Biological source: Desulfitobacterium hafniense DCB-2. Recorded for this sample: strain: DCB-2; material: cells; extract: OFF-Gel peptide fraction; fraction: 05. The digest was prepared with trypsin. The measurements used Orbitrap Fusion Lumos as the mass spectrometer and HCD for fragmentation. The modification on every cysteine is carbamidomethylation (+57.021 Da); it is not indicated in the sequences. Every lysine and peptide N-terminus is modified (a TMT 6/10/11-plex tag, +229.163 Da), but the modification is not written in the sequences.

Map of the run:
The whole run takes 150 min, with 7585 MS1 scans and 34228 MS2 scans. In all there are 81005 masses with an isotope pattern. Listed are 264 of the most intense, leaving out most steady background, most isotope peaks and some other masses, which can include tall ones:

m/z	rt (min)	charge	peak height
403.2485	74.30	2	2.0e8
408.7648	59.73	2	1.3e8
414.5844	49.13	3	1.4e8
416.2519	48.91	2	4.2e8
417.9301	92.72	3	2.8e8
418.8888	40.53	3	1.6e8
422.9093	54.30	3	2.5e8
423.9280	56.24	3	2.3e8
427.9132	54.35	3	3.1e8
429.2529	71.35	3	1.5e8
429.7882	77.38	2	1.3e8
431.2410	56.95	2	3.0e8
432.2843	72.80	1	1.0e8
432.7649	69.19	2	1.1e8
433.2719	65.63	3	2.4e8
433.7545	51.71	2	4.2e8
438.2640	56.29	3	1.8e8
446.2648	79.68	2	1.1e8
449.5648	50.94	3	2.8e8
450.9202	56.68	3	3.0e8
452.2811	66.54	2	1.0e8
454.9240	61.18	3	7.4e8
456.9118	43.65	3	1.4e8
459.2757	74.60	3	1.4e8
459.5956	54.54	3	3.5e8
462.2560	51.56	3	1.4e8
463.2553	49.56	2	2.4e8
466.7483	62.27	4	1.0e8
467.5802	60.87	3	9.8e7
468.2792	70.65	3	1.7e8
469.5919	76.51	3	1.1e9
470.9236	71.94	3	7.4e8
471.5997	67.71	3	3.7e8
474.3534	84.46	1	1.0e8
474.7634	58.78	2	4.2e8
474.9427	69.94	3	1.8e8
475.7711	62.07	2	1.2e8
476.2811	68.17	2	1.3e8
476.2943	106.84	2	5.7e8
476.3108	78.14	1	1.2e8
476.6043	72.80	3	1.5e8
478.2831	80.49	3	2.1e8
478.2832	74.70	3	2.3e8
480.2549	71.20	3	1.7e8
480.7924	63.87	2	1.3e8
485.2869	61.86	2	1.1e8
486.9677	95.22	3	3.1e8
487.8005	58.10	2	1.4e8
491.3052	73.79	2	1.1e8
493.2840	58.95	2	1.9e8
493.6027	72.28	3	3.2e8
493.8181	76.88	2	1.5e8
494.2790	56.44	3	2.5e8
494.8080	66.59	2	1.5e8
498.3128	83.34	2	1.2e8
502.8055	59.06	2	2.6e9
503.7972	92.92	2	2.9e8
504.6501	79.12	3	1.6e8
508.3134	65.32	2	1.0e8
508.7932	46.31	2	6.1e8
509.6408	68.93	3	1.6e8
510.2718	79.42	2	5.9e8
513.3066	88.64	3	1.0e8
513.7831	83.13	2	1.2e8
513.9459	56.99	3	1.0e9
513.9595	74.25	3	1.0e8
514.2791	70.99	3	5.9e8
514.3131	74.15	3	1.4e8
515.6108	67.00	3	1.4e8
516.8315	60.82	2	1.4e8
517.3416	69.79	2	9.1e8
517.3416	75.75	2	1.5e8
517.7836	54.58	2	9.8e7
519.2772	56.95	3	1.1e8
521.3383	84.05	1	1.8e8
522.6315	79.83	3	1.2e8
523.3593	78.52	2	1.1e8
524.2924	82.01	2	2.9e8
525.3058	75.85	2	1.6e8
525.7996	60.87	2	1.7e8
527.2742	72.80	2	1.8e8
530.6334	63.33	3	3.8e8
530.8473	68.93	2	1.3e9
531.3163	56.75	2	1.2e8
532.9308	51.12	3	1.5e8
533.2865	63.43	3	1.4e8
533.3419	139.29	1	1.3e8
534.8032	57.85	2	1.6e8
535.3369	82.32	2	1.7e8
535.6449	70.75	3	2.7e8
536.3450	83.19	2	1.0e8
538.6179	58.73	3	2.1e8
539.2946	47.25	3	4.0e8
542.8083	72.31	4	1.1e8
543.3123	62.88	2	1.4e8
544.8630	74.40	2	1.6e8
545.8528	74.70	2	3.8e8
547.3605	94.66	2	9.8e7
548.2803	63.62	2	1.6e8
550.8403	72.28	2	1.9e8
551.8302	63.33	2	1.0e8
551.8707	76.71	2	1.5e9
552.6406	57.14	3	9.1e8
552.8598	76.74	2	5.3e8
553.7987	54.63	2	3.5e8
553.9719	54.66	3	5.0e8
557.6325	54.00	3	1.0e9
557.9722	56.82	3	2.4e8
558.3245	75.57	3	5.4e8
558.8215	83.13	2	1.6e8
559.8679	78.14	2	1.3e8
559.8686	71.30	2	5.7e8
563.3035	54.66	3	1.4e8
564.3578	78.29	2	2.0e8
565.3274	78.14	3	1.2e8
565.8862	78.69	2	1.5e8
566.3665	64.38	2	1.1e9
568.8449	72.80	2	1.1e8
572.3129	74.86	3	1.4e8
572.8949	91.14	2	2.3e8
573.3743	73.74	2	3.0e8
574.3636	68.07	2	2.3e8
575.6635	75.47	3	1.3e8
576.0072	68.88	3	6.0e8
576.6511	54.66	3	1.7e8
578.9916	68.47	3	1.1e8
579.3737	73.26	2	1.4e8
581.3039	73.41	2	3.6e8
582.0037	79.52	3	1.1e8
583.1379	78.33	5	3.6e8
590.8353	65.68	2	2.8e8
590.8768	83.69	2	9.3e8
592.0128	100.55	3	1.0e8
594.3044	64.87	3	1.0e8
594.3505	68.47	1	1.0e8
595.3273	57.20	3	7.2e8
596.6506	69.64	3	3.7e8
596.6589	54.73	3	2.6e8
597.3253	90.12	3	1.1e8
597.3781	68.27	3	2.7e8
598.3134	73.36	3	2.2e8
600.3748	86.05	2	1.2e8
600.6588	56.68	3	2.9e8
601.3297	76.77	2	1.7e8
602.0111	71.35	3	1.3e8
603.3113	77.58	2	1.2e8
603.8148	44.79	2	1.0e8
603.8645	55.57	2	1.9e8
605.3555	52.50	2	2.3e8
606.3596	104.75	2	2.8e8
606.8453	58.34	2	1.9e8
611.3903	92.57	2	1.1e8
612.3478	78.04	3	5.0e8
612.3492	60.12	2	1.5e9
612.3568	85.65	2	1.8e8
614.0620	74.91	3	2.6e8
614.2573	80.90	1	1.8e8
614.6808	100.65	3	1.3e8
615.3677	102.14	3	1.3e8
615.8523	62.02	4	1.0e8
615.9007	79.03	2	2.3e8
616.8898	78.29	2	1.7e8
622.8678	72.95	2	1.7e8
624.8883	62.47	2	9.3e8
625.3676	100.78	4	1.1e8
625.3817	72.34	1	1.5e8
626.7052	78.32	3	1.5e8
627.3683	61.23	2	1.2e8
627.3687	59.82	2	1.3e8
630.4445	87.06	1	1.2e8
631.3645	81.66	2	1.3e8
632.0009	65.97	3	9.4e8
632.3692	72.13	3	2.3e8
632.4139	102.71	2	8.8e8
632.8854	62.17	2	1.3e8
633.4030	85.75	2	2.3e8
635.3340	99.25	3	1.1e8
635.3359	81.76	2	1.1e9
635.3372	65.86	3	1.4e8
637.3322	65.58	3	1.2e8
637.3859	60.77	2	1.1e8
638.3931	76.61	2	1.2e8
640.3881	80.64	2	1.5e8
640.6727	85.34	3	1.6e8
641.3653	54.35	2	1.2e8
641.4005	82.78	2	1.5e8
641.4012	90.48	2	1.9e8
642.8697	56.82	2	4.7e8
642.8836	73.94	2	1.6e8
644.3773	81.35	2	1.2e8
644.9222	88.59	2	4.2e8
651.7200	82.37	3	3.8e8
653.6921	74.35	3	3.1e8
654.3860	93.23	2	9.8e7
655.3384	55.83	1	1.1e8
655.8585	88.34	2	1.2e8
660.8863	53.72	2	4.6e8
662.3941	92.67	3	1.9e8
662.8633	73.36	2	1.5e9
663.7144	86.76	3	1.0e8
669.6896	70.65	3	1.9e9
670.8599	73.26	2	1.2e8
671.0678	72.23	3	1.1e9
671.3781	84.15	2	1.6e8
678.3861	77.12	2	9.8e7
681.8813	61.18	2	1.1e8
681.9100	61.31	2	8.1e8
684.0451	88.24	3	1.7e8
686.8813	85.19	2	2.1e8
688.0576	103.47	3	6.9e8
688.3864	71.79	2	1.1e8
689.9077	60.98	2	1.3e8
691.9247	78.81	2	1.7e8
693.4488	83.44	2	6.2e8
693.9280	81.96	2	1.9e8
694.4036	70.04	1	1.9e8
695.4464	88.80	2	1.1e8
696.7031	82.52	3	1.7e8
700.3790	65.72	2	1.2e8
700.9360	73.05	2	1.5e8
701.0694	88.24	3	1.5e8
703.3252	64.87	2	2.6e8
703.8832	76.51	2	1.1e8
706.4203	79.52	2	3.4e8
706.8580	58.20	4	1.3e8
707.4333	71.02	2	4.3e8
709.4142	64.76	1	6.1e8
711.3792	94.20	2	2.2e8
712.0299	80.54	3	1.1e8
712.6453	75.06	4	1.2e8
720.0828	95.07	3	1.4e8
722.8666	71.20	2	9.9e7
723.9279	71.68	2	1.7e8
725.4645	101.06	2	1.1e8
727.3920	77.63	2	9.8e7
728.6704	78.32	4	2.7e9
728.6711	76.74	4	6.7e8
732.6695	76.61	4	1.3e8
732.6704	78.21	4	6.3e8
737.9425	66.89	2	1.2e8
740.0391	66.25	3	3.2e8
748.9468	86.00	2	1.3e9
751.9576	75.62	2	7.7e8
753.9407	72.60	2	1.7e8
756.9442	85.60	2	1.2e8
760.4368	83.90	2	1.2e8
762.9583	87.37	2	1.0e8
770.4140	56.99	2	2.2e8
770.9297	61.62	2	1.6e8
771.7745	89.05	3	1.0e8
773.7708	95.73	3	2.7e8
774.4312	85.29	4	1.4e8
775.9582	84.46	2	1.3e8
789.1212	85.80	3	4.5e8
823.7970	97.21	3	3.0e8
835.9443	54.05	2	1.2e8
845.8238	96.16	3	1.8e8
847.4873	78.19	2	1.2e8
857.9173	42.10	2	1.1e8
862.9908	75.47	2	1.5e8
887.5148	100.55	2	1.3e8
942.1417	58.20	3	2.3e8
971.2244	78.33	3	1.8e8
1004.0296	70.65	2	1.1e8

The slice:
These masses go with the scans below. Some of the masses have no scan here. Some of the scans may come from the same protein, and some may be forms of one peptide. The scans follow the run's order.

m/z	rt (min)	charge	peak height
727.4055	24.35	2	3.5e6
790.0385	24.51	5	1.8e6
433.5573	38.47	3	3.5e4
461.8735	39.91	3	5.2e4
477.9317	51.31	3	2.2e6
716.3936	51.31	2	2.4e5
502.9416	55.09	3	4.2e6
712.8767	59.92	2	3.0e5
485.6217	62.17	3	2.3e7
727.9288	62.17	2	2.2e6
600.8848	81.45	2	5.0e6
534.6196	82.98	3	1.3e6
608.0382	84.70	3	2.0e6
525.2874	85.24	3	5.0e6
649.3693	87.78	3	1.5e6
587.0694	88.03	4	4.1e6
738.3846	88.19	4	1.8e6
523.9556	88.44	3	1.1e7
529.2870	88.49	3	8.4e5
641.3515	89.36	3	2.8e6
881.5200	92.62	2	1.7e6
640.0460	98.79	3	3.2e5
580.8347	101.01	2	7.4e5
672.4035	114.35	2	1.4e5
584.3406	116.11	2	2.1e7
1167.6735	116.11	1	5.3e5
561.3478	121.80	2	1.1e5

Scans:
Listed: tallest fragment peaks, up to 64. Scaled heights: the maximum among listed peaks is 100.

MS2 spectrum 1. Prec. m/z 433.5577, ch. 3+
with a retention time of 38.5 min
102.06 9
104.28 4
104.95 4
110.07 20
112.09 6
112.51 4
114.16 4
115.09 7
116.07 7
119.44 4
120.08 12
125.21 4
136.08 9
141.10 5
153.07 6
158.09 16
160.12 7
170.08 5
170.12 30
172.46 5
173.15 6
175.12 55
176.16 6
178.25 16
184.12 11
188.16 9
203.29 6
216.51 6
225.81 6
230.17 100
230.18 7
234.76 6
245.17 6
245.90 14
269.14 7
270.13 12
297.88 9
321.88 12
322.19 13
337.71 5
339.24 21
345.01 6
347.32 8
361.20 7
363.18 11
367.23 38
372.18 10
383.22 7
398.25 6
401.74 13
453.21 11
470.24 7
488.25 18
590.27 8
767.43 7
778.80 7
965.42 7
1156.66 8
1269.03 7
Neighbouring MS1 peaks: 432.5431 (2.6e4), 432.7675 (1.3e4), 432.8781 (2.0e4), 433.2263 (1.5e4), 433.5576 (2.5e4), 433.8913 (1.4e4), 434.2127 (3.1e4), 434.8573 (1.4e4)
Peak annotations: no ion series assigned
Potential peptides: none found

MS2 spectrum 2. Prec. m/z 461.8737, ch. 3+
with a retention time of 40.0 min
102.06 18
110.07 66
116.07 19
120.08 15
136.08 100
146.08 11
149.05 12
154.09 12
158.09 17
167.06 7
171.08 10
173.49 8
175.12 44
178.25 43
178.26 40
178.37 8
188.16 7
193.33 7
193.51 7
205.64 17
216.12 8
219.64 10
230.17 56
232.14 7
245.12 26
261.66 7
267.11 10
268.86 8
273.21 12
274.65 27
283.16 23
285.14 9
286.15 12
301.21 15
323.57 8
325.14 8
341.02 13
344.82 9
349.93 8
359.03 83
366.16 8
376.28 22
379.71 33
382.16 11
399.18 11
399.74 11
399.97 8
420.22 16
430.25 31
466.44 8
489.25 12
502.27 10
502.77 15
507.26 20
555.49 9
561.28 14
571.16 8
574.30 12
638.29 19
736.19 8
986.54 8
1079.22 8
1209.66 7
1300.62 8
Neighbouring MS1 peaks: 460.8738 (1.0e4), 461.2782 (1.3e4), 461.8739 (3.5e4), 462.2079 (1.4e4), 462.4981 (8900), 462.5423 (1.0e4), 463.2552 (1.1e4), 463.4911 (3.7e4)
Peak annotations: no ion series assigned
Potential peptides: not identified

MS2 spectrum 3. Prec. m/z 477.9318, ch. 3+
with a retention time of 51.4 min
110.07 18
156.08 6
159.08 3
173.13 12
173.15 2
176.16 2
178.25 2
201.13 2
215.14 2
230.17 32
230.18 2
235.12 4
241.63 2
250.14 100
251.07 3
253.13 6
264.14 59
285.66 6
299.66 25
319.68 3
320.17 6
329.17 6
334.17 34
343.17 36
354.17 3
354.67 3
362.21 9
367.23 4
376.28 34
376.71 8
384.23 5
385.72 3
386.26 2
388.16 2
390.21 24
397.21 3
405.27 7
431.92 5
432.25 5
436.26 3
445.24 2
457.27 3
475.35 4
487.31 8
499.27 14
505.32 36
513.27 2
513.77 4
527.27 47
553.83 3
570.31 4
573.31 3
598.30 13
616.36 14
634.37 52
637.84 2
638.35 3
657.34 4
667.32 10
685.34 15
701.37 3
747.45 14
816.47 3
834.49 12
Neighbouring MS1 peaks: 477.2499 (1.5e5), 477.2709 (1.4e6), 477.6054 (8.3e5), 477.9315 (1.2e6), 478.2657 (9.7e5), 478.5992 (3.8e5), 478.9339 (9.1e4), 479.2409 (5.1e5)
Peak annotations: immonium H 110.07 | int. AS 159.08 | int. SI-CO 173.13 | int. SI 201.13 | cleaved tag 230.17 | b2++ 264.14 | b3++ 299.66 | b4-H2O++ 334.17 | b4++ 343.17 | a1 362.21 | y1 376.28 | b1 390.21 | y2-H2O 487.31 | a2 499.27 | y2 505.32 | b2 527.27 | a3 570.31 | b3 598.30 | y3-H2O 616.36 | y3 634.37 | a4 657.34 | b4-H2O 667.32 | b4 685.34 | y4 747.45 | y5-H2O 816.47 | y5 834.49
Potential peptides: {"CHASIEEK": 0.99}
From: Methionine aminopeptidase (map, B8FQ36)

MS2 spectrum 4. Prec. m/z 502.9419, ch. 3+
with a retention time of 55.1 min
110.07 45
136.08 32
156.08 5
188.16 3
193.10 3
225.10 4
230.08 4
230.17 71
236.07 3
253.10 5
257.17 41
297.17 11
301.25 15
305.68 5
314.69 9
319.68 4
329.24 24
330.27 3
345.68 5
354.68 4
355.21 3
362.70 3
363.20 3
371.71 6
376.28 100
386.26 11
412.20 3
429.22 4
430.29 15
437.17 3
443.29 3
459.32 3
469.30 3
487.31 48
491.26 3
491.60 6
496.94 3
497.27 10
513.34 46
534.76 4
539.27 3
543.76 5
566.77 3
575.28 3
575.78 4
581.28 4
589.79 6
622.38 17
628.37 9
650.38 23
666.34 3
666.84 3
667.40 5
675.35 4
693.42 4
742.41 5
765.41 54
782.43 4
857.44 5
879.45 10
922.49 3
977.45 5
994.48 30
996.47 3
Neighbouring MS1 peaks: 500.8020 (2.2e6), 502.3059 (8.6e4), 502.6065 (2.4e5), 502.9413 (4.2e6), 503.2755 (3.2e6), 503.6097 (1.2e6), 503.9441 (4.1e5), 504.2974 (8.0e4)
Peak annotations: immonium H 110.07 | immonium Y 136.08 | int. DH-CO 225.10 | int. DN 230.08 | cleaved tag 230.17 | int. DH 253.10 | y2++ 257.17 | a1 301.25 | y3-H2O++ 305.68 | y3++ 314.69 | b1 329.24 | y4-H2O++ 362.70 | y4-NH3++ 363.20 | y4++ 371.71 | y1 376.28 | y5++ 429.22 | b2 430.29 | int. TGYD 437.17 | a3 459.32 | b3-H2O 469.30 | b3 487.31 | p-H2O+++ 496.94 | p-NH3+++ 497.27 | y2 513.34 | y7++ 539.27 | y8-NH3++ 581.28 | y8++ 589.79 | a4 622.38 | y3 628.37 | b4 650.38 | y4 742.41 | b5 765.41 | y5 857.44 | b6 879.45 | b7-NH3 977.45 | b7 994.48
Potential peptides: {"VTGYDNDHK": 0.99}
From: Uncharacterized protein (Dhaf_1807, B8FQG1)

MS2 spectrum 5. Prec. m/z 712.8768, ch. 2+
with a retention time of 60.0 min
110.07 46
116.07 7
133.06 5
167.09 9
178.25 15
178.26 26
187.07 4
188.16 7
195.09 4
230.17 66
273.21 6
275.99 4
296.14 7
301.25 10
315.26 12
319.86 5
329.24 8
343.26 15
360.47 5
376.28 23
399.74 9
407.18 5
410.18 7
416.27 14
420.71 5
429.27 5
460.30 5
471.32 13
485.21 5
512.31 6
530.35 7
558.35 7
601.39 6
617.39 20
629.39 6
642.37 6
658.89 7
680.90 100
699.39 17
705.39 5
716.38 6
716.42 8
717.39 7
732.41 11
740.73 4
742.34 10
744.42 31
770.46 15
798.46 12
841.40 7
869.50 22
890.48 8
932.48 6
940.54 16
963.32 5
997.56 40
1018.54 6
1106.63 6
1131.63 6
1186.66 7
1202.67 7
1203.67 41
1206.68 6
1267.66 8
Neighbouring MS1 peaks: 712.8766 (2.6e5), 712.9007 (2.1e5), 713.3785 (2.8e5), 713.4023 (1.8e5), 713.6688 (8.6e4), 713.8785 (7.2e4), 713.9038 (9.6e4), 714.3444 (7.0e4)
Peak annotations: immonium H 110.07 | y1 133.06 | cleaved tag 230.17 | int. GHT 296.14 | a1 301.25 | b1 329.24 | y4-H2O 410.18 | b2 416.27 | y5 485.21 | b4 642.37 | b5 699.39 | a6 770.46 | b6 798.46 | b7 869.50 | b8 940.54 | b9 997.56
Potential peptides: {"VSPEGVAAGHTGN": 0.99}
From: Threonylcarbamoyladenosine tRNA methylthiotransferase MtaB (Dhaf_4295, B8FUN0)

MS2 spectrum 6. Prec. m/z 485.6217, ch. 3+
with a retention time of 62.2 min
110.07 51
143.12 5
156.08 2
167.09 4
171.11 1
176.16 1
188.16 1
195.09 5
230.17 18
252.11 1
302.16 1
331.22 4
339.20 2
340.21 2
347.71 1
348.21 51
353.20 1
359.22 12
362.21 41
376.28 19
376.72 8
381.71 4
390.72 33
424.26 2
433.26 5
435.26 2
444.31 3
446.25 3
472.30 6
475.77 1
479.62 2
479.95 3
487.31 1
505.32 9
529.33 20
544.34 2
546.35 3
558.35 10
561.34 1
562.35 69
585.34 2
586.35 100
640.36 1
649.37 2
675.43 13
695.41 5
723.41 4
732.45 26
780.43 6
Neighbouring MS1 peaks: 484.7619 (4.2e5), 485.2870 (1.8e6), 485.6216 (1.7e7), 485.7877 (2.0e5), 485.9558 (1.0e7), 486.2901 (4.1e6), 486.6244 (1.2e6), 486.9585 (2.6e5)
Peak annotations: immonium H 110.07 | int. IG-CO 143.12 | int. GH-CO 167.09 | int. IG 171.11 | int. GH 195.09 | cleaved tag 230.17 | int. GGH 252.11 | a1 331.22 | b5-H2O++ 353.20 | b1 359.22 | b5++ 362.21 | y1 376.28 | b6-H2O++ 381.71 | b6++ 390.72 | y6++ 435.26 | a2 444.31 | b2 472.30 | b8++ 475.77 | p-H2O+++ 479.62 | p-H2O+++ isotope 479.95 | y2-H2O 487.31 | y2 505.32 | b3 529.33 | y3-H2O 544.34 | a4 558.35 | y3 562.35 | b4 586.35 | y4 675.43 | a5 695.41 | b5 723.41 | y5 732.45 | b6 780.43
Potential peptides: {"EIGGHGIGEK": 0.99}
From: Methionine aminopeptidase (map, B8FQ36)

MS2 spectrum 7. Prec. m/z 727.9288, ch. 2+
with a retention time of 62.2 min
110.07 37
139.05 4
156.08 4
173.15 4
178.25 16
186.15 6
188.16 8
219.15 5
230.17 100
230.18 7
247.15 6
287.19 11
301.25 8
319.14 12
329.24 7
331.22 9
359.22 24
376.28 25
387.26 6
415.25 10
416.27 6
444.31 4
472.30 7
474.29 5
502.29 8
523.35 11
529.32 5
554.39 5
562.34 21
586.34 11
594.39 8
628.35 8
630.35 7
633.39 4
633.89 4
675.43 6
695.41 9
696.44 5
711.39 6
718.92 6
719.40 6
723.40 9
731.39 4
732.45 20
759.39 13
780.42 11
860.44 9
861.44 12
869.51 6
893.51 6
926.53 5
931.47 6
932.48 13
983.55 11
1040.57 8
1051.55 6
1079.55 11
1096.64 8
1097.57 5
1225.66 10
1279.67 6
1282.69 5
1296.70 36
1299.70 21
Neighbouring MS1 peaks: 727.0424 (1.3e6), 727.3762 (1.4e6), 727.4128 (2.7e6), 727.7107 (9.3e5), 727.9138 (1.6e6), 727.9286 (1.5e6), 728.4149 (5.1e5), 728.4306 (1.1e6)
Same neutral mass as scan 6, at another charge and at about the same time. Recurring here: scan 6's b3, b4, b5, b6, y1, y3, y4 and y5.
Peak annotations: immonium H 110.07 | cleaved tag 230.17 | a1 331.22 | b1 359.22 | y1 376.28 | a2 444.31 | b2 472.30 | b3 529.32 | y3 562.34 | b4 586.34 | y4 675.43 | a5 695.41 | p-H2O++ 718.92 | b5 723.40 | y5 732.45 | b6 780.42 | y6 869.51 | b7 893.51 | y7 926.53 | y8 983.55 | y9 1096.64
Potential peptides: {"EIGGHGIGEK": 0.99}
From: Methionine aminopeptidase (map, B8FQ36)

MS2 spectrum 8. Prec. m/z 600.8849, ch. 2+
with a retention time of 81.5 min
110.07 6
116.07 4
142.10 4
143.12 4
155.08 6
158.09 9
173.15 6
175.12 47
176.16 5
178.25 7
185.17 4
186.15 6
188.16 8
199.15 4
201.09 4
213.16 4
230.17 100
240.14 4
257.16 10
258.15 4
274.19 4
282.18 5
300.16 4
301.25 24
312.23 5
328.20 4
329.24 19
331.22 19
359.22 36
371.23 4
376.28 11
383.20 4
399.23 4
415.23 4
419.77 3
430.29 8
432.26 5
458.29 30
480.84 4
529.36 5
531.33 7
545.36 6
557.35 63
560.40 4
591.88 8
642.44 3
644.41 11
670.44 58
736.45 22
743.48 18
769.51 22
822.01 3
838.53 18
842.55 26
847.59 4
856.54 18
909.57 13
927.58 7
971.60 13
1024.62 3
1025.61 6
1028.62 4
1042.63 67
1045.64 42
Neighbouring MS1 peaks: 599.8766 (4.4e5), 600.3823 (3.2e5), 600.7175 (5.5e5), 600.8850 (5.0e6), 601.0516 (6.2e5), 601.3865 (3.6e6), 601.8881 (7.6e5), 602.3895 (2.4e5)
Peak annotations: y1-NH3 158.09 | y1 175.12 | int. VI-CO 185.17 | int. VV 199.15 | int. VI 213.16 | cleaved tag 230.17 | int. VSA-H2O 240.14 | y2-NH3 257.16 | int. VSA 258.15 | y2 274.19 | int. VVI 312.23 | y3-NH3 328.20 | a1 331.22 | b1 359.22 | int. IVSA 371.23 | y4-NH3 415.23 | a2 430.29 | y4 432.26 | b2 458.29 | a3 529.36 | y5 531.33 | b3 557.35 | p-H2O++ 591.88 | a4 642.44 | y6 644.41 | b4 670.44 | y7 743.48 | b5 769.51 | b6-H2O 838.53 | y8 842.55 | b6 856.54 | b7-H2O 909.57 | b7 927.58
Potential peptides: {"EVVIVSAVR": 0.99}
From: Acetyl-CoA acetyltransferase (Dhaf_2857, B8FXG1)

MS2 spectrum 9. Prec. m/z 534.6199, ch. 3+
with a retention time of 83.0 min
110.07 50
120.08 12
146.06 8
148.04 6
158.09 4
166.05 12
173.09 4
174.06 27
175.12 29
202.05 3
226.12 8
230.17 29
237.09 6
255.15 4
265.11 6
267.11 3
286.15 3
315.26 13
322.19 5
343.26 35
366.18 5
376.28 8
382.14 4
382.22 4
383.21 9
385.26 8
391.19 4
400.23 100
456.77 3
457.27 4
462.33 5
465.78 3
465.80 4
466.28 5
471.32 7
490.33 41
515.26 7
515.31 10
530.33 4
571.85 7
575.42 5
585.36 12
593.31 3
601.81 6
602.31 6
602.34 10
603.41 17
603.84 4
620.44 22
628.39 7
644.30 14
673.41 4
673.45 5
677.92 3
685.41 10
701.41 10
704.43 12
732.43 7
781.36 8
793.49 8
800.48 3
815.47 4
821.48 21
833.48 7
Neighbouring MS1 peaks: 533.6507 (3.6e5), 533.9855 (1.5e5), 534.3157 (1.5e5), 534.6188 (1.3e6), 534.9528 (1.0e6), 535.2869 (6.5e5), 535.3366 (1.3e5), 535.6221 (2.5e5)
Peak annotations: immonium H 110.07 | immonium F 120.08 | y1-NH3 158.09 | y1 175.12 | int. PQ 226.12 | cleaved tag 230.17 | int. HE 267.11 | y2-NH3 286.15 | a1 315.26 | b1 343.26 | int. HED 382.14 | y3-H2O 382.22 | y3-NH3 383.21 | y6++ 391.19 | y3 400.23 | a2 462.33 | b2 490.33 | y4 515.26 | a3 575.42 | b7++ 601.81 | b7++ isotope 602.31 | b3 603.41 | y5 644.30 | y6 781.36 | a4 793.49 | b4 821.48
Potential peptides: {"IFIW[Dioxidation]HEDPQR": 0.90}
From: UDP-N-acetylmuramate--L-alanine ligase (murC, Q24ZG1)

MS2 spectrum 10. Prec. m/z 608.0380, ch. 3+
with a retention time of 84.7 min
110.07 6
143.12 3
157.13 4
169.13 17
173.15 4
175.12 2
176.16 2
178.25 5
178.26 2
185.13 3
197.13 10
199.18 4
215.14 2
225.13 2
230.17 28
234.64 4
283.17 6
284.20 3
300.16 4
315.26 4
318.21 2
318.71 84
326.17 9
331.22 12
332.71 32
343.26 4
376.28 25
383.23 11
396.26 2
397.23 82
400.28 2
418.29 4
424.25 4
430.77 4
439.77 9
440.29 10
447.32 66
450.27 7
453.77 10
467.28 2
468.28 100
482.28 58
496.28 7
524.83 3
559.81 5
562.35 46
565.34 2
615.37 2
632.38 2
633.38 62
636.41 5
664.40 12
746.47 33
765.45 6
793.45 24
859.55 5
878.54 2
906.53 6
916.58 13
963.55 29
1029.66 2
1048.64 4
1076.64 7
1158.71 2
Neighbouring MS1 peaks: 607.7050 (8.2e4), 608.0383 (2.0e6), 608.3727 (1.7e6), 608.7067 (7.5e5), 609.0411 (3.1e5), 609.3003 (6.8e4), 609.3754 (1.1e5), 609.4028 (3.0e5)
Peak annotations: immonium H 110.07 | int. IA-CO 157.13 | int. PV-CO 169.13 | int. IA 185.13 | int. PV 197.13 | cleaved tag 230.17 | b2++ 234.64 | b3++ 283.17 | int. IGI 284.20 | int. EIG 300.16 | int. PVE 326.17 | b1 331.22 | b4++ 332.71 | y1 376.28 | b5++ 397.23 | a2 440.29 | y2 447.32 | b2-H2O 450.27 | b6++ 453.77 | b2 468.28 | b7++ 482.28 | int. PVEIG 496.28 | y3 562.35 | b3 565.34 | y4-H2O 615.37 | y4 633.38 | a4 636.41 | b4 664.40 | y5 746.47 | a5 765.45 | b5 793.45 | y6 859.55 | a6 878.54 | b6 906.53 | y7 916.58 | b7 963.55 | y8 1029.66 | a8 1048.64 | b8 1076.64 | y9 1158.71
Potential peptides: {"THPVEIGIIADAK": 0.99}
From: Sulfoacetaldehyde acetyltransferase (Dhaf_4634, B8FXN4)

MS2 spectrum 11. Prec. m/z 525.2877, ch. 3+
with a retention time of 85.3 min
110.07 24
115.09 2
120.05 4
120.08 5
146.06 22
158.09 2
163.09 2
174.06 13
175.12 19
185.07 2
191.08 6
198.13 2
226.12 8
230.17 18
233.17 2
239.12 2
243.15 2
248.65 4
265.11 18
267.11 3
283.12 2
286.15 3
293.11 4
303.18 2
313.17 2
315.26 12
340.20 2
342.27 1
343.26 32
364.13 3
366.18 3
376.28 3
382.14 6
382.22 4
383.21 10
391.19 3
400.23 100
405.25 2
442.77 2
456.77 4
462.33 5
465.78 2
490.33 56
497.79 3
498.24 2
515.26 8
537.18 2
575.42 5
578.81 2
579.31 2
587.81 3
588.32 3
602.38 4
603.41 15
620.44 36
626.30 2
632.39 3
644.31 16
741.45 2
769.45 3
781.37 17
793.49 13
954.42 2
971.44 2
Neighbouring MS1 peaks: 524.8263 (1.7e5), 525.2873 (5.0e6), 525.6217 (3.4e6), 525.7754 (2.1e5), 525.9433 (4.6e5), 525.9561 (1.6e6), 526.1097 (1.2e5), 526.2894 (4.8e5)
Against scan 9, the neutral mass is about 28.00 Da lighter. The peaks in common include that scan's b2, b3, y1, y3, y4, y5, y6 and y6++. Moved by the same mass, divided by the ion's charge: that scan's b4 to 793.49, b7++ to 587.81.
Peak annotations: immonium H 110.07 | immonium F 120.08 | y1-NH3 158.09 | y1 175.12 | int. PQ-CO 198.13 | int. PQ 226.12 | cleaved tag 230.17 | int. HE-CO 239.12 | int. HE 267.11 | y2-NH3 286.15 | y2 303.18 | a1 315.26 | b1 343.26 | int. HED-H2O 364.13 | int. HED 382.14 | y3-H2O 382.22 | y3-NH3 383.21 | y6++ 391.19 | y3 400.23 | b5-H2O++ 456.77 | a2 462.33 | b5++ 465.78 | b2 490.33 | y4-NH3 498.24 | y4 515.26 | a3 575.42 | b7-H2O++ 578.81 | b7-H2O++ isotope 579.31 | b7++ 587.81 | b7++ isotope 588.32 | b3 603.41 | y5-H2O 626.30 | y5 644.31 | y6 781.37 | b4 793.49 | y7-NH3 954.42 | y7 971.44
Potential peptides: {"IFIW[Trp->Kynurenin]HEDPQR": 0.90}
From: UDP-N-acetylmuramate--L-alanine ligase (murC, Q24ZG1)

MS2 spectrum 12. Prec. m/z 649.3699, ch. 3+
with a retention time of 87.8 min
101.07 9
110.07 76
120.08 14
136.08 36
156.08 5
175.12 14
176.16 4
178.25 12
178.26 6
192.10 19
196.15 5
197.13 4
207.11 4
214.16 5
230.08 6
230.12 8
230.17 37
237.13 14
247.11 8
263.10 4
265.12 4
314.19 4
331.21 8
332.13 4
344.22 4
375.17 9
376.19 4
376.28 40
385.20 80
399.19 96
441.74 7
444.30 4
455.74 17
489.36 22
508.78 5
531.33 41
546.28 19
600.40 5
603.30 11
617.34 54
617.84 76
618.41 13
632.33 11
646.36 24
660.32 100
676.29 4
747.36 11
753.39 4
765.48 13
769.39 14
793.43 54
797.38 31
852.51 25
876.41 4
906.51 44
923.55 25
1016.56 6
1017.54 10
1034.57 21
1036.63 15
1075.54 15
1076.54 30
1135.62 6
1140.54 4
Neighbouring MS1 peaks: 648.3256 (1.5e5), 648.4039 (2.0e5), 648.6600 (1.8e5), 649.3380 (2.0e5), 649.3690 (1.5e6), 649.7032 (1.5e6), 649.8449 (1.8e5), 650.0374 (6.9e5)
Peak annotations: immonium H 110.07 | immonium F 120.08 | cleaved tag 230.17 | b1 344.22 | y1 376.28 | b6++ 399.19 | b7++ 455.74 | y2 489.36 | b3 546.28 | y3-H2O 600.40 | b4 603.30 | y3 618.41 | a5 632.33 | b5 660.32 | y4 765.48 | a6 769.39 | y13-NH3++ 793.43 | b6 797.38 | y5 852.51 | y6 923.55 | y7 1036.63
Potential peptides: {"NSDGGHIIASFEIK": 0.99}
From: Uncharacterized protein (Dhaf_1807, B8FQG1)

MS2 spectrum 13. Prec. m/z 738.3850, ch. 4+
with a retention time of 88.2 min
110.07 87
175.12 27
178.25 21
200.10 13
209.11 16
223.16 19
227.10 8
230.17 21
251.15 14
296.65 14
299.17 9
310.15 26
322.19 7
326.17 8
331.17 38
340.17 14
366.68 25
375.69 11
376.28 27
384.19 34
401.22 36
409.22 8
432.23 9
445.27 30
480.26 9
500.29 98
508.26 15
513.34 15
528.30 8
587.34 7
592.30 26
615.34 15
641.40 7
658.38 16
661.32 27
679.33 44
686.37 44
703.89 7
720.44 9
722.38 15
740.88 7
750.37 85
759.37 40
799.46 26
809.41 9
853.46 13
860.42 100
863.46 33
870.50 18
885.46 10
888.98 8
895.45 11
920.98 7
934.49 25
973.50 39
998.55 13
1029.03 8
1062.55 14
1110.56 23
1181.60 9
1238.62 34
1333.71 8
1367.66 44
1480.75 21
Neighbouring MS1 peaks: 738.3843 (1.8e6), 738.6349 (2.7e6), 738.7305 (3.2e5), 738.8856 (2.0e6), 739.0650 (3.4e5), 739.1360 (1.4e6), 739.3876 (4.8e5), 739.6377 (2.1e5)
Peak annotations: immonium H 110.07 | y1 175.12 | int. AQ 200.10 | int. AH 209.11 | int. HI-CO 223.16 | int. PE 227.10 | cleaved tag 230.17 | int. HI 251.15 | int. TAH 310.15 | int. AHI 322.19 | int. VPE 326.17 | y3-NH3 384.19 | y3 401.22 | int. VTAH 409.22 | b3 445.27 | y4 500.29 | b4-CH4SO 528.30 | b4 592.30 | b5-CH4SO 615.34 | b5-H2O 661.32 | b5 679.33 | b6-CH4SO 686.37 | a6 722.38 | y14++ 740.88 | b6 750.37 | y7 759.37 | b7-CH4SO 799.46 | y15++ 809.41 | y8 860.42 | b7 863.46 | b8-CH4SO 870.50 | b16++ 885.46 | y17++ 895.45 | b17++ 920.98 | b8 934.49 | y9 973.50 | b9-CH4SO 998.55 | b9 1062.55 | y10 1110.56 | y11 1181.60 | y12 1238.62 | b12 1333.71 | y13 1367.66 | y14 1480.75
Potential peptides: {"GTGM[Oxidation]SALAQVTAHIEGAHITGSDVPER": 0.99}
From: UDP-N-acetylmuramate--L-alanine ligase (murC, Q24ZG1)

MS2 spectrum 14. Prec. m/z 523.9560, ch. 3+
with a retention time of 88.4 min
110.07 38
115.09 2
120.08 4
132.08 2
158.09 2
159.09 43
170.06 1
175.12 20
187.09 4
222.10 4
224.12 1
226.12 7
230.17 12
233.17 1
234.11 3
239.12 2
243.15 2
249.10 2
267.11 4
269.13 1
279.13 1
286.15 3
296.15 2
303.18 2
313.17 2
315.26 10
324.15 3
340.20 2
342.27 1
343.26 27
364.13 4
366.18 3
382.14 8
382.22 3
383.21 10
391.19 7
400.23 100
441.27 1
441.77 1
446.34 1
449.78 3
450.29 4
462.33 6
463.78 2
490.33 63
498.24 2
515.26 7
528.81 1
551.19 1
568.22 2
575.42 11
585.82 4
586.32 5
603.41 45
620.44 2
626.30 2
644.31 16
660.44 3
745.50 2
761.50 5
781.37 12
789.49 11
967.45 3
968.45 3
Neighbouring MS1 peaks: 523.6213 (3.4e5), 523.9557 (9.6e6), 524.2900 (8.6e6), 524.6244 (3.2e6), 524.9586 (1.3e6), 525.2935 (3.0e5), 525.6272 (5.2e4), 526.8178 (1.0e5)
Against scan 11, this peptide measures about 4.00 Da lighter. The peaks in common include scan 11's b3, y1, y2, y3, y4, y5, y6 and y6++. Moved by the same mass, divided by the ion's charge: that scan's b4 to 789.49, b5++ to 463.78, b7++ to 585.82, y7 to 967.45.
Peak annotations: immonium H 110.07 | immonium F 120.08 | y1-NH3 158.09 | immonium W 159.09 | y1 175.12 | int. PQ 226.12 | cleaved tag 230.17 | int. HE-CO 239.12 | int. HE-H2O 249.10 | int. HE 267.11 | y2-NH3 286.15 | int. WH-CO 296.15 | y2 303.18 | a1 315.26 | int. WH 324.15 | b1 343.26 | int. HED-H2O 364.13 | int. HED 382.14 | y3-H2O 382.22 | y3-NH3 383.21 | y6++ 391.19 | y3 400.23 | a2 462.33 | b5++ 463.78 | b2 490.33 | y4-NH3 498.24 | y4 515.26 | int. WHED 568.22 | a3 575.42 | b7++ 585.82 | b7++ isotope 586.32 | b3 603.41 | y5-H2O 626.30 | y5 644.31 | a4 761.50 | y6 781.37 | b4 789.49 | y7 967.45 | y7 isotope 968.45
Potential peptides: {"IFIWHEDPQR": 0.99}
From: UDP-N-acetylmuramate--L-alanine ligase (murC, Q24ZG1)

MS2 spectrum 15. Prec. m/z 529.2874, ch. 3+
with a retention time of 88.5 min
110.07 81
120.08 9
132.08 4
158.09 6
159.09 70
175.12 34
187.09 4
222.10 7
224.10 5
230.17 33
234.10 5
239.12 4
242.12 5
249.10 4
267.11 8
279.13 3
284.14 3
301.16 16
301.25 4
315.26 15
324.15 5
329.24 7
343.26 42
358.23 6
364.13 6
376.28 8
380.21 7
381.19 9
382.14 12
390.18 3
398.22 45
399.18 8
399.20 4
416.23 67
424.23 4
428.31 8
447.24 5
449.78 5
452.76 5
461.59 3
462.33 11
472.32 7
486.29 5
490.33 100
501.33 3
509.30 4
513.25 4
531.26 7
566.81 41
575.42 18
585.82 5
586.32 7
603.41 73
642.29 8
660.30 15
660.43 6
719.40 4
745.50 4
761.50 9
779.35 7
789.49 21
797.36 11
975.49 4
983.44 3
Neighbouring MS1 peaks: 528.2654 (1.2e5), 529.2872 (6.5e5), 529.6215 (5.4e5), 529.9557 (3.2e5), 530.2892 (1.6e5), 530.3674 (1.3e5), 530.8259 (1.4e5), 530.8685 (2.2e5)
Against scan 14, this peptide measures about 15.99 Da heavier. The peaks in common include scan 14's b1, b2, b3, b4, b7++ and y1. Shifted by that mass, divided by the ion's charge: that scan's y3 to 416.23, y4 to 531.26, y5 to 660.30, y6 to 797.36, y6++ to 399.18.
Peak annotations: immonium H 110.07 | immonium F 120.08 | y1-NH3 158.09 | immonium W 159.09 | y1 175.12 | cleaved tag 230.17 | int. HE-CO 239.12 | int. P[Oxidation]Q 242.12 | int. HE-H2O 249.10 | int. HE 267.11 | a1 315.26 | int. WH 324.15 | b1 343.26 | int. HED-H2O 364.13 | int. HED 382.14 | y6-H2O++ 390.18 | y3-H2O 398.22 | y6++ 399.18 | y3-NH3 399.20 | y3 416.23 | int. FIW 447.24 | a2 462.33 | b2-H2O 472.32 | b2 490.33 | y4-H2O 513.25 | y4 531.26 | a3 575.42 | b7++ 585.82 | b7++ isotope 586.32 | b3 603.41 | y5-H2O 642.29 | y5 660.30 | a4 761.50 | y6-H2O 779.35 | b4 789.49 | y6 797.36 | y7 983.44
Potential peptides: {"IFIWHEDP[Oxidation]QR": 0.70}
From: UDP-N-acetylmuramate--L-alanine ligase (murC, Q24ZG1), if the peptide is right

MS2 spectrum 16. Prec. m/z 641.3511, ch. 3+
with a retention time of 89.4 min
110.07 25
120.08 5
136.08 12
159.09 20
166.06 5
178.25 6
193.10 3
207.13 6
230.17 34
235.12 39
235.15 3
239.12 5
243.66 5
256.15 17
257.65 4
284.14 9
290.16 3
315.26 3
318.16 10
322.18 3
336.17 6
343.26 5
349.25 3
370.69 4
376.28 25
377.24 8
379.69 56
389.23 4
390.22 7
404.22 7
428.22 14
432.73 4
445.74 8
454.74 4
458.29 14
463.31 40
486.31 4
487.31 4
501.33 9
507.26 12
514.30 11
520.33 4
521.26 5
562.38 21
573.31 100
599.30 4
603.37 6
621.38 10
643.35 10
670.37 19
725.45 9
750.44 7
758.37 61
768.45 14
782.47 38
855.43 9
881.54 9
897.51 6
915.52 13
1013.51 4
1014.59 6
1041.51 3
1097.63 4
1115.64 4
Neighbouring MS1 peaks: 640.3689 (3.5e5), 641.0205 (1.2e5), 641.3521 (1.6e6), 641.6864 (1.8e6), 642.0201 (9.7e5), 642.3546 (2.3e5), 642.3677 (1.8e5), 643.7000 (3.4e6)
Peak annotations: immonium H 110.07 | immonium F 120.08 | immonium Y 136.08 | immonium W 159.09 | cleaved tag 230.17 | int. PW-CO 256.15 | b2++ 257.65 | int. PW 284.14 | b3++ 322.18 | a1 349.25 | b4-H2O++ 370.69 | y1 376.28 | b1 377.24 | b4++ 379.69 | b5++ 428.22 | y2 463.31 | a2 486.31 | b2 514.30 | b6++ 521.26 | y3 562.38 | b8++ 599.30 | b3 643.35 | y4 725.45 | b4 758.37 | y5 782.47 | b5 855.43 | y6 881.54 | a6 1013.51 | b6 1041.51
Potential peptides: {"FHEDPWVGYVSK": 0.99}
From: Methionine aminopeptidase (map, B8FQ36)

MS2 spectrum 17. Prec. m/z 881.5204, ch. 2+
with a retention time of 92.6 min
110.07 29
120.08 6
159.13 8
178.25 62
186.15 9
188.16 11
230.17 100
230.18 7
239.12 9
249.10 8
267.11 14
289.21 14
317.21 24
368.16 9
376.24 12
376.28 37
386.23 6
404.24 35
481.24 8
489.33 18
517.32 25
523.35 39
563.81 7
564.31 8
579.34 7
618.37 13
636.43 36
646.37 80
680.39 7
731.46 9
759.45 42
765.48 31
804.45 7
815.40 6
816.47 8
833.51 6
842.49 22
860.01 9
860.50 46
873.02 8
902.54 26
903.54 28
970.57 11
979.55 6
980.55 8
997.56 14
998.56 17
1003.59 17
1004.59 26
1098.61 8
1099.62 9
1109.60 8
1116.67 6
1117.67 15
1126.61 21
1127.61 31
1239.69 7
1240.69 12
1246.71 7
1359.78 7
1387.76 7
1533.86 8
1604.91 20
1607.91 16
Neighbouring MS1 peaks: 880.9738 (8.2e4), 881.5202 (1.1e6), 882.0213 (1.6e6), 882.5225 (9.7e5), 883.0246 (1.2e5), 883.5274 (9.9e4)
Peak annotations: immonium H 110.07 | immonium F 120.08 | cleaved tag 230.17 | int. TH 239.12 | int. HE-H2O 249.10 | int. HE 267.11 | a1 289.21 | b1 317.21 | int. THE 368.16 | a2 376.24 | y1 376.28 | b2-H2O 386.23 | b2 404.24 | int. ELTH 481.24 | a3 489.33 | b3 517.32 | y2 523.35 | b8++ 563.81 | b8++ isotope 564.31 | a4 618.37 | y3 636.43 | b4 646.37 | a5 731.46 | b5 759.45 | y4 765.48 | b6-H2O 842.49 | b6 860.50 | y5 902.54 | y5 isotope 903.54 | b7-H2O 979.55 | b7-H2O isotope 980.55 | b7 997.56 | b7 isotope 998.56 | y6 1003.59 | a8 1098.61 | a8 isotope 1099.62 | y7 1116.67 | b8 1126.61 | b9 1239.69
Potential peptides: {"SSLELTHELFK": 0.99}
From: 2-alkenal reductase (Dhaf_4915, B8G0H3)

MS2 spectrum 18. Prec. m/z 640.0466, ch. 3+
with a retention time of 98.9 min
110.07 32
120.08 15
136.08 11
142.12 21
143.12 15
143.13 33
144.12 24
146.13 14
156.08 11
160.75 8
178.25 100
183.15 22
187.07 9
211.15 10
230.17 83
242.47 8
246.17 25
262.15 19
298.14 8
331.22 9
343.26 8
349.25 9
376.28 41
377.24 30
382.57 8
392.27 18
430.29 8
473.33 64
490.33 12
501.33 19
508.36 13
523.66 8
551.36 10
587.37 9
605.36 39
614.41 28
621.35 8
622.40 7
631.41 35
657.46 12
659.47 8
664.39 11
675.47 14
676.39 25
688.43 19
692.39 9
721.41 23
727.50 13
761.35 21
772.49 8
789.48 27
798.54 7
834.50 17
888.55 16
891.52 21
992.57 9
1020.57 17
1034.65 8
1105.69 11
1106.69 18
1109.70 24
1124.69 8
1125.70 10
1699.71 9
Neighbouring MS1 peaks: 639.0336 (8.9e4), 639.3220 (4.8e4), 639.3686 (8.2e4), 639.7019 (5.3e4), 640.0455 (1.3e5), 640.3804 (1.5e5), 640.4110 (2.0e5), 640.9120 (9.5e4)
Peak annotations: immonium F 120.08 | cleaved tag 230.17 | y1 376.28 | b2 430.29 | y2 473.33 | y3 587.37 | b4 664.39 | y4 688.43 | b5 721.41 | b6 834.50 | b7 891.52 | a8 992.57 | b8 1020.57
Potential peptides: {"VTFSGLGEPLTNPK": 0.99}
From: Radical SAM domain protein (Dhaf_4175, B8FTU1)

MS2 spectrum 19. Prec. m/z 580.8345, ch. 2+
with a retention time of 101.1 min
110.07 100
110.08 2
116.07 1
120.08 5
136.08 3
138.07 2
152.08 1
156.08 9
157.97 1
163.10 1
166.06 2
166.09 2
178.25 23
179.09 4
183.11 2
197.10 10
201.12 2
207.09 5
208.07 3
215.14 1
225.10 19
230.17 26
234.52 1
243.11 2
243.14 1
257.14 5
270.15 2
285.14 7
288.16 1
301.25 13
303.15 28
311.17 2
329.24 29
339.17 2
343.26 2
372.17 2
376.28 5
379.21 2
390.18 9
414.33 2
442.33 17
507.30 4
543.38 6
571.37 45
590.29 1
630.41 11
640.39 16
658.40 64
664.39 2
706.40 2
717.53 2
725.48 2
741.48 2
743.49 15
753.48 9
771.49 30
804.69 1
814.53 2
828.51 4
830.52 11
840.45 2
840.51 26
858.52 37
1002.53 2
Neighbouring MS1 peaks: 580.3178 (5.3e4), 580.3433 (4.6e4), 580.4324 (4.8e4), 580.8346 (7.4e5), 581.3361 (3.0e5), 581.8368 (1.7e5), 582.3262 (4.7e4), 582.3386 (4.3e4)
Peak annotations: immonium H 110.07 | immonium F 120.08 | y1 166.09 | int. SL-H2O 183.11 | int. SH-CO 197.10 | int. SL 201.12 | int. SH-H2O 207.09 | int. LE-CO 215.14 | int. SH 225.10 | cleaved tag 230.17 | int. LE 243.14 | int. SLS-H2O 270.15 | y2-H2O 285.14 | int. SLS 288.16 | a1 301.25 | y2 303.15 | b1 329.24 | y3-H2O 372.17 | y3 390.18 | a2 414.33 | b2 442.33 | a3 543.38 | b3 571.37 | y5 590.29 | a4 630.41 | b4-H2O 640.39 | b4 658.40 | a5 743.49 | b5-H2O 753.48 | b5 771.49 | a6 830.52 | b6-H2O 840.51 | b6 858.52
Potential peptides: {"VLESLSHF": 0.99}
From: UDP-N-acetylmuramate--L-alanine ligase (murC, Q24ZG1)

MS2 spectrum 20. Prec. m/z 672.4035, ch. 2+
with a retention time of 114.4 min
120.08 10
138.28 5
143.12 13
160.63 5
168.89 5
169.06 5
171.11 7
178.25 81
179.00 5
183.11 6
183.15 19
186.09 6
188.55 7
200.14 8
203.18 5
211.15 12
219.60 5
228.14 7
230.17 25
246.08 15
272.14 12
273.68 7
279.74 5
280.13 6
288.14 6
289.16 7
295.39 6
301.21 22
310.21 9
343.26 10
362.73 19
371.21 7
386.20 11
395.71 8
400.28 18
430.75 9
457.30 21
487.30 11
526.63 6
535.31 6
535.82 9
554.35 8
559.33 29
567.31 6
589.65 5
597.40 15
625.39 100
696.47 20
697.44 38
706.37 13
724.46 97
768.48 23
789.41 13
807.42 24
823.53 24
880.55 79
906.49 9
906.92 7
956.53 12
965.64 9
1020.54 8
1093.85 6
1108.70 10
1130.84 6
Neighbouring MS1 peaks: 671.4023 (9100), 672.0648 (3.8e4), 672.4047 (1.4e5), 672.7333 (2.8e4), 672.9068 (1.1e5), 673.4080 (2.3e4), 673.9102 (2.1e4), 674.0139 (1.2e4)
Peak annotations: immonium F 120.08 | cleaved tag 230.17 | y2 280.13 | b1 301.21 | b2 400.28 | b3 457.30 | b4 554.35 | a5 597.40 | b5 625.39 | a6 696.47 | b6 724.46 | b7 823.53 | b8 880.55
Potential peptides: {"AVGPAVVGIANF": 0.99}
From: 2-alkenal reductase (Dhaf_4915, B8G0H3)

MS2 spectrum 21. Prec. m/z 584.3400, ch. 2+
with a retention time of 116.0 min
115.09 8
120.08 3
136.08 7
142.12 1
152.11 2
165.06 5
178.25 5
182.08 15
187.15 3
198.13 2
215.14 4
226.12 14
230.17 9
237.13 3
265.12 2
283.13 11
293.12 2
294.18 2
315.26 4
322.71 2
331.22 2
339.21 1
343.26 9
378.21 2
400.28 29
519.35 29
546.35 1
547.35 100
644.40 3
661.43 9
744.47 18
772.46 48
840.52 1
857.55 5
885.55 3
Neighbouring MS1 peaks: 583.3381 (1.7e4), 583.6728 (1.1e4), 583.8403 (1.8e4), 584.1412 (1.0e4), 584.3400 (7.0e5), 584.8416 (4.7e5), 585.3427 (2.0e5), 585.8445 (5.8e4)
Peak annotations: immonium F 120.08 | immonium Y 136.08 | y1 182.08 | int. LT-CO 187.15 | int. PQ-CO 198.13 | int. LT 215.14 | int. PQ 226.12 | cleaved tag 230.17 | y2-H2O 265.12 | y2 283.13 | a1 315.26 | int. PQL 339.21 | b1 343.26 | y3-H2O 378.21 | b2 400.28 | a3 519.35 | b3 547.35 | b4 644.40 | a5 744.47 | b5 772.46 | a6 857.55 | b6 885.55
Potential peptides: {"LGFPQLTY": 0.99}
From: Electron transfer flavoprotein small subunit (Dhaf_2776, B8FX81)

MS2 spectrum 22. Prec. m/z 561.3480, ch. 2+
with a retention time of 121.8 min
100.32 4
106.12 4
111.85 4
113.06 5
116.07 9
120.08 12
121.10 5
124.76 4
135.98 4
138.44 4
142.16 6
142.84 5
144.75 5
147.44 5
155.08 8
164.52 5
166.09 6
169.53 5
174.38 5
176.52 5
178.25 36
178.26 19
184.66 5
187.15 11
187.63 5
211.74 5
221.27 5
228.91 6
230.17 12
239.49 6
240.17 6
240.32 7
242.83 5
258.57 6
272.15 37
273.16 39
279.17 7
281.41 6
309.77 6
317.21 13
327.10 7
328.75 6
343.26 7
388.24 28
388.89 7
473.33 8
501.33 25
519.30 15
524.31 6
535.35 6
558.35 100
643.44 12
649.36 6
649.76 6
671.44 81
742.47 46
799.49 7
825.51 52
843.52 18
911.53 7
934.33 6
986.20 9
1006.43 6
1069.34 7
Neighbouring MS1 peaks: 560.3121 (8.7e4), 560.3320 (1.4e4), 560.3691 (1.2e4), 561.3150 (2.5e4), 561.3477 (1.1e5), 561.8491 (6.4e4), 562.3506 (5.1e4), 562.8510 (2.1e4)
Peak annotations: immonium F 120.08 | y1 166.09 | cleaved tag 230.17 | y2 279.17 | b1 317.21 | b2 388.24 | a3 473.33 | b3 501.33 | b4 558.35 | a5 643.44 | b5 671.44 | b6 742.47 | b7-H2O 825.51 | b7 843.52
Potential peptides: {"SAIGLATIF": 0.99}
From: Polyprenyl synthetase (Dhaf_3364, B8G2N2)

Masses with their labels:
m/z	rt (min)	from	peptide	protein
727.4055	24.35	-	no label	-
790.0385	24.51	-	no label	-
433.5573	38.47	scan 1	no label	-
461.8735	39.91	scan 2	no label	-
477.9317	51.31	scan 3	CHASIEEK	map
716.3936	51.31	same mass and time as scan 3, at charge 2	CHASIEEK	map
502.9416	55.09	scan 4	VTGYDNDHK	Uncharacterized protein (B8FQG1)
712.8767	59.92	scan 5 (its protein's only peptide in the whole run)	VSPEGVAAGHTGN	Threonylcarbamoyladenosine tRNA methylthiotransferase MtaB (B8FUN0) (rests on one peptide)
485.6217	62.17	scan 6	EIGGHGIGEK	map
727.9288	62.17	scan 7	EIGGHGIGEK	map
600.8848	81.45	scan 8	EVVIVSAVR	Acetyl-CoA acetyltransferase (B8FXG1)
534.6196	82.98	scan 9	IFIW[Dioxidation]HEDPQR	murC
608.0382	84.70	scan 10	THPVEIGIIADAK	Sulfoacetaldehyde acetyltransferase (B8FXN4)
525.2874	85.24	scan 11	IFIW[Trp->Kynurenin]HEDPQR	murC
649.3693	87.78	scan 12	NSDGGHIIASFEIK	Uncharacterized protein (B8FQG1)
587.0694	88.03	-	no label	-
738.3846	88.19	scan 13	GTGM[Oxidation]SALAQVTAHIEGAHITGSDVPER	murC
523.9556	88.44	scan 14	IFIWHEDPQR	murC
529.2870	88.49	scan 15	IFIWHEDP[Oxidation]QR (uncertain)	murC, if the peptide is right
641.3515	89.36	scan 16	FHEDPWVGYVSK	map
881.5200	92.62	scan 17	SSLELTHELFK	2-alkenal reductase (B8G0H3)
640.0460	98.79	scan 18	VTFSGLGEPLTNPK	Radical SAM domain protein (B8FTU1)
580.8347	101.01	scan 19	VLESLSHF	murC
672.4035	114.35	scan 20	AVGPAVVGIANF	2-alkenal reductase (B8G0H3)
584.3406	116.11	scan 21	LGFPQLTY	Electron transfer flavoprotein small subunit (B8FX81)
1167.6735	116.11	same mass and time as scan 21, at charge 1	LGFPQLTY	Electron transfer flavoprotein small subunit (B8FX81)
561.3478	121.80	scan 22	SAIGLATIF	Polyprenyl synthetase (B8G2N2)

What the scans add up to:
- Scans 3, 6, 7 and 16: 3 peptides of Methionine aminopeptidase (map, B8FQ36). These scans cover residues 22-29 and 207-228 of its 291 residues.
- Scans 4 and 12: 2 peptides of Uncharacterized protein (Dhaf_1807, B8FQG1). These scans cover residues 95-108 and 136-144 of its 191 residues.
- Scans 9, 11, 13, 14 and 19: 3 peptides of UDP-N-acetylmuramate--L-alanine ligase (murC, Q24ZG1). These scans cover residues 12-38, 210-219 and 295-302 of its 449 residues. Scan 15 may belong here too.
- Scans 17 and 20: 2 peptides of 2-alkenal reductase (Dhaf_4915, B8G0H3). These scans cover residues 84-95 and 345-355 of its 385 residues.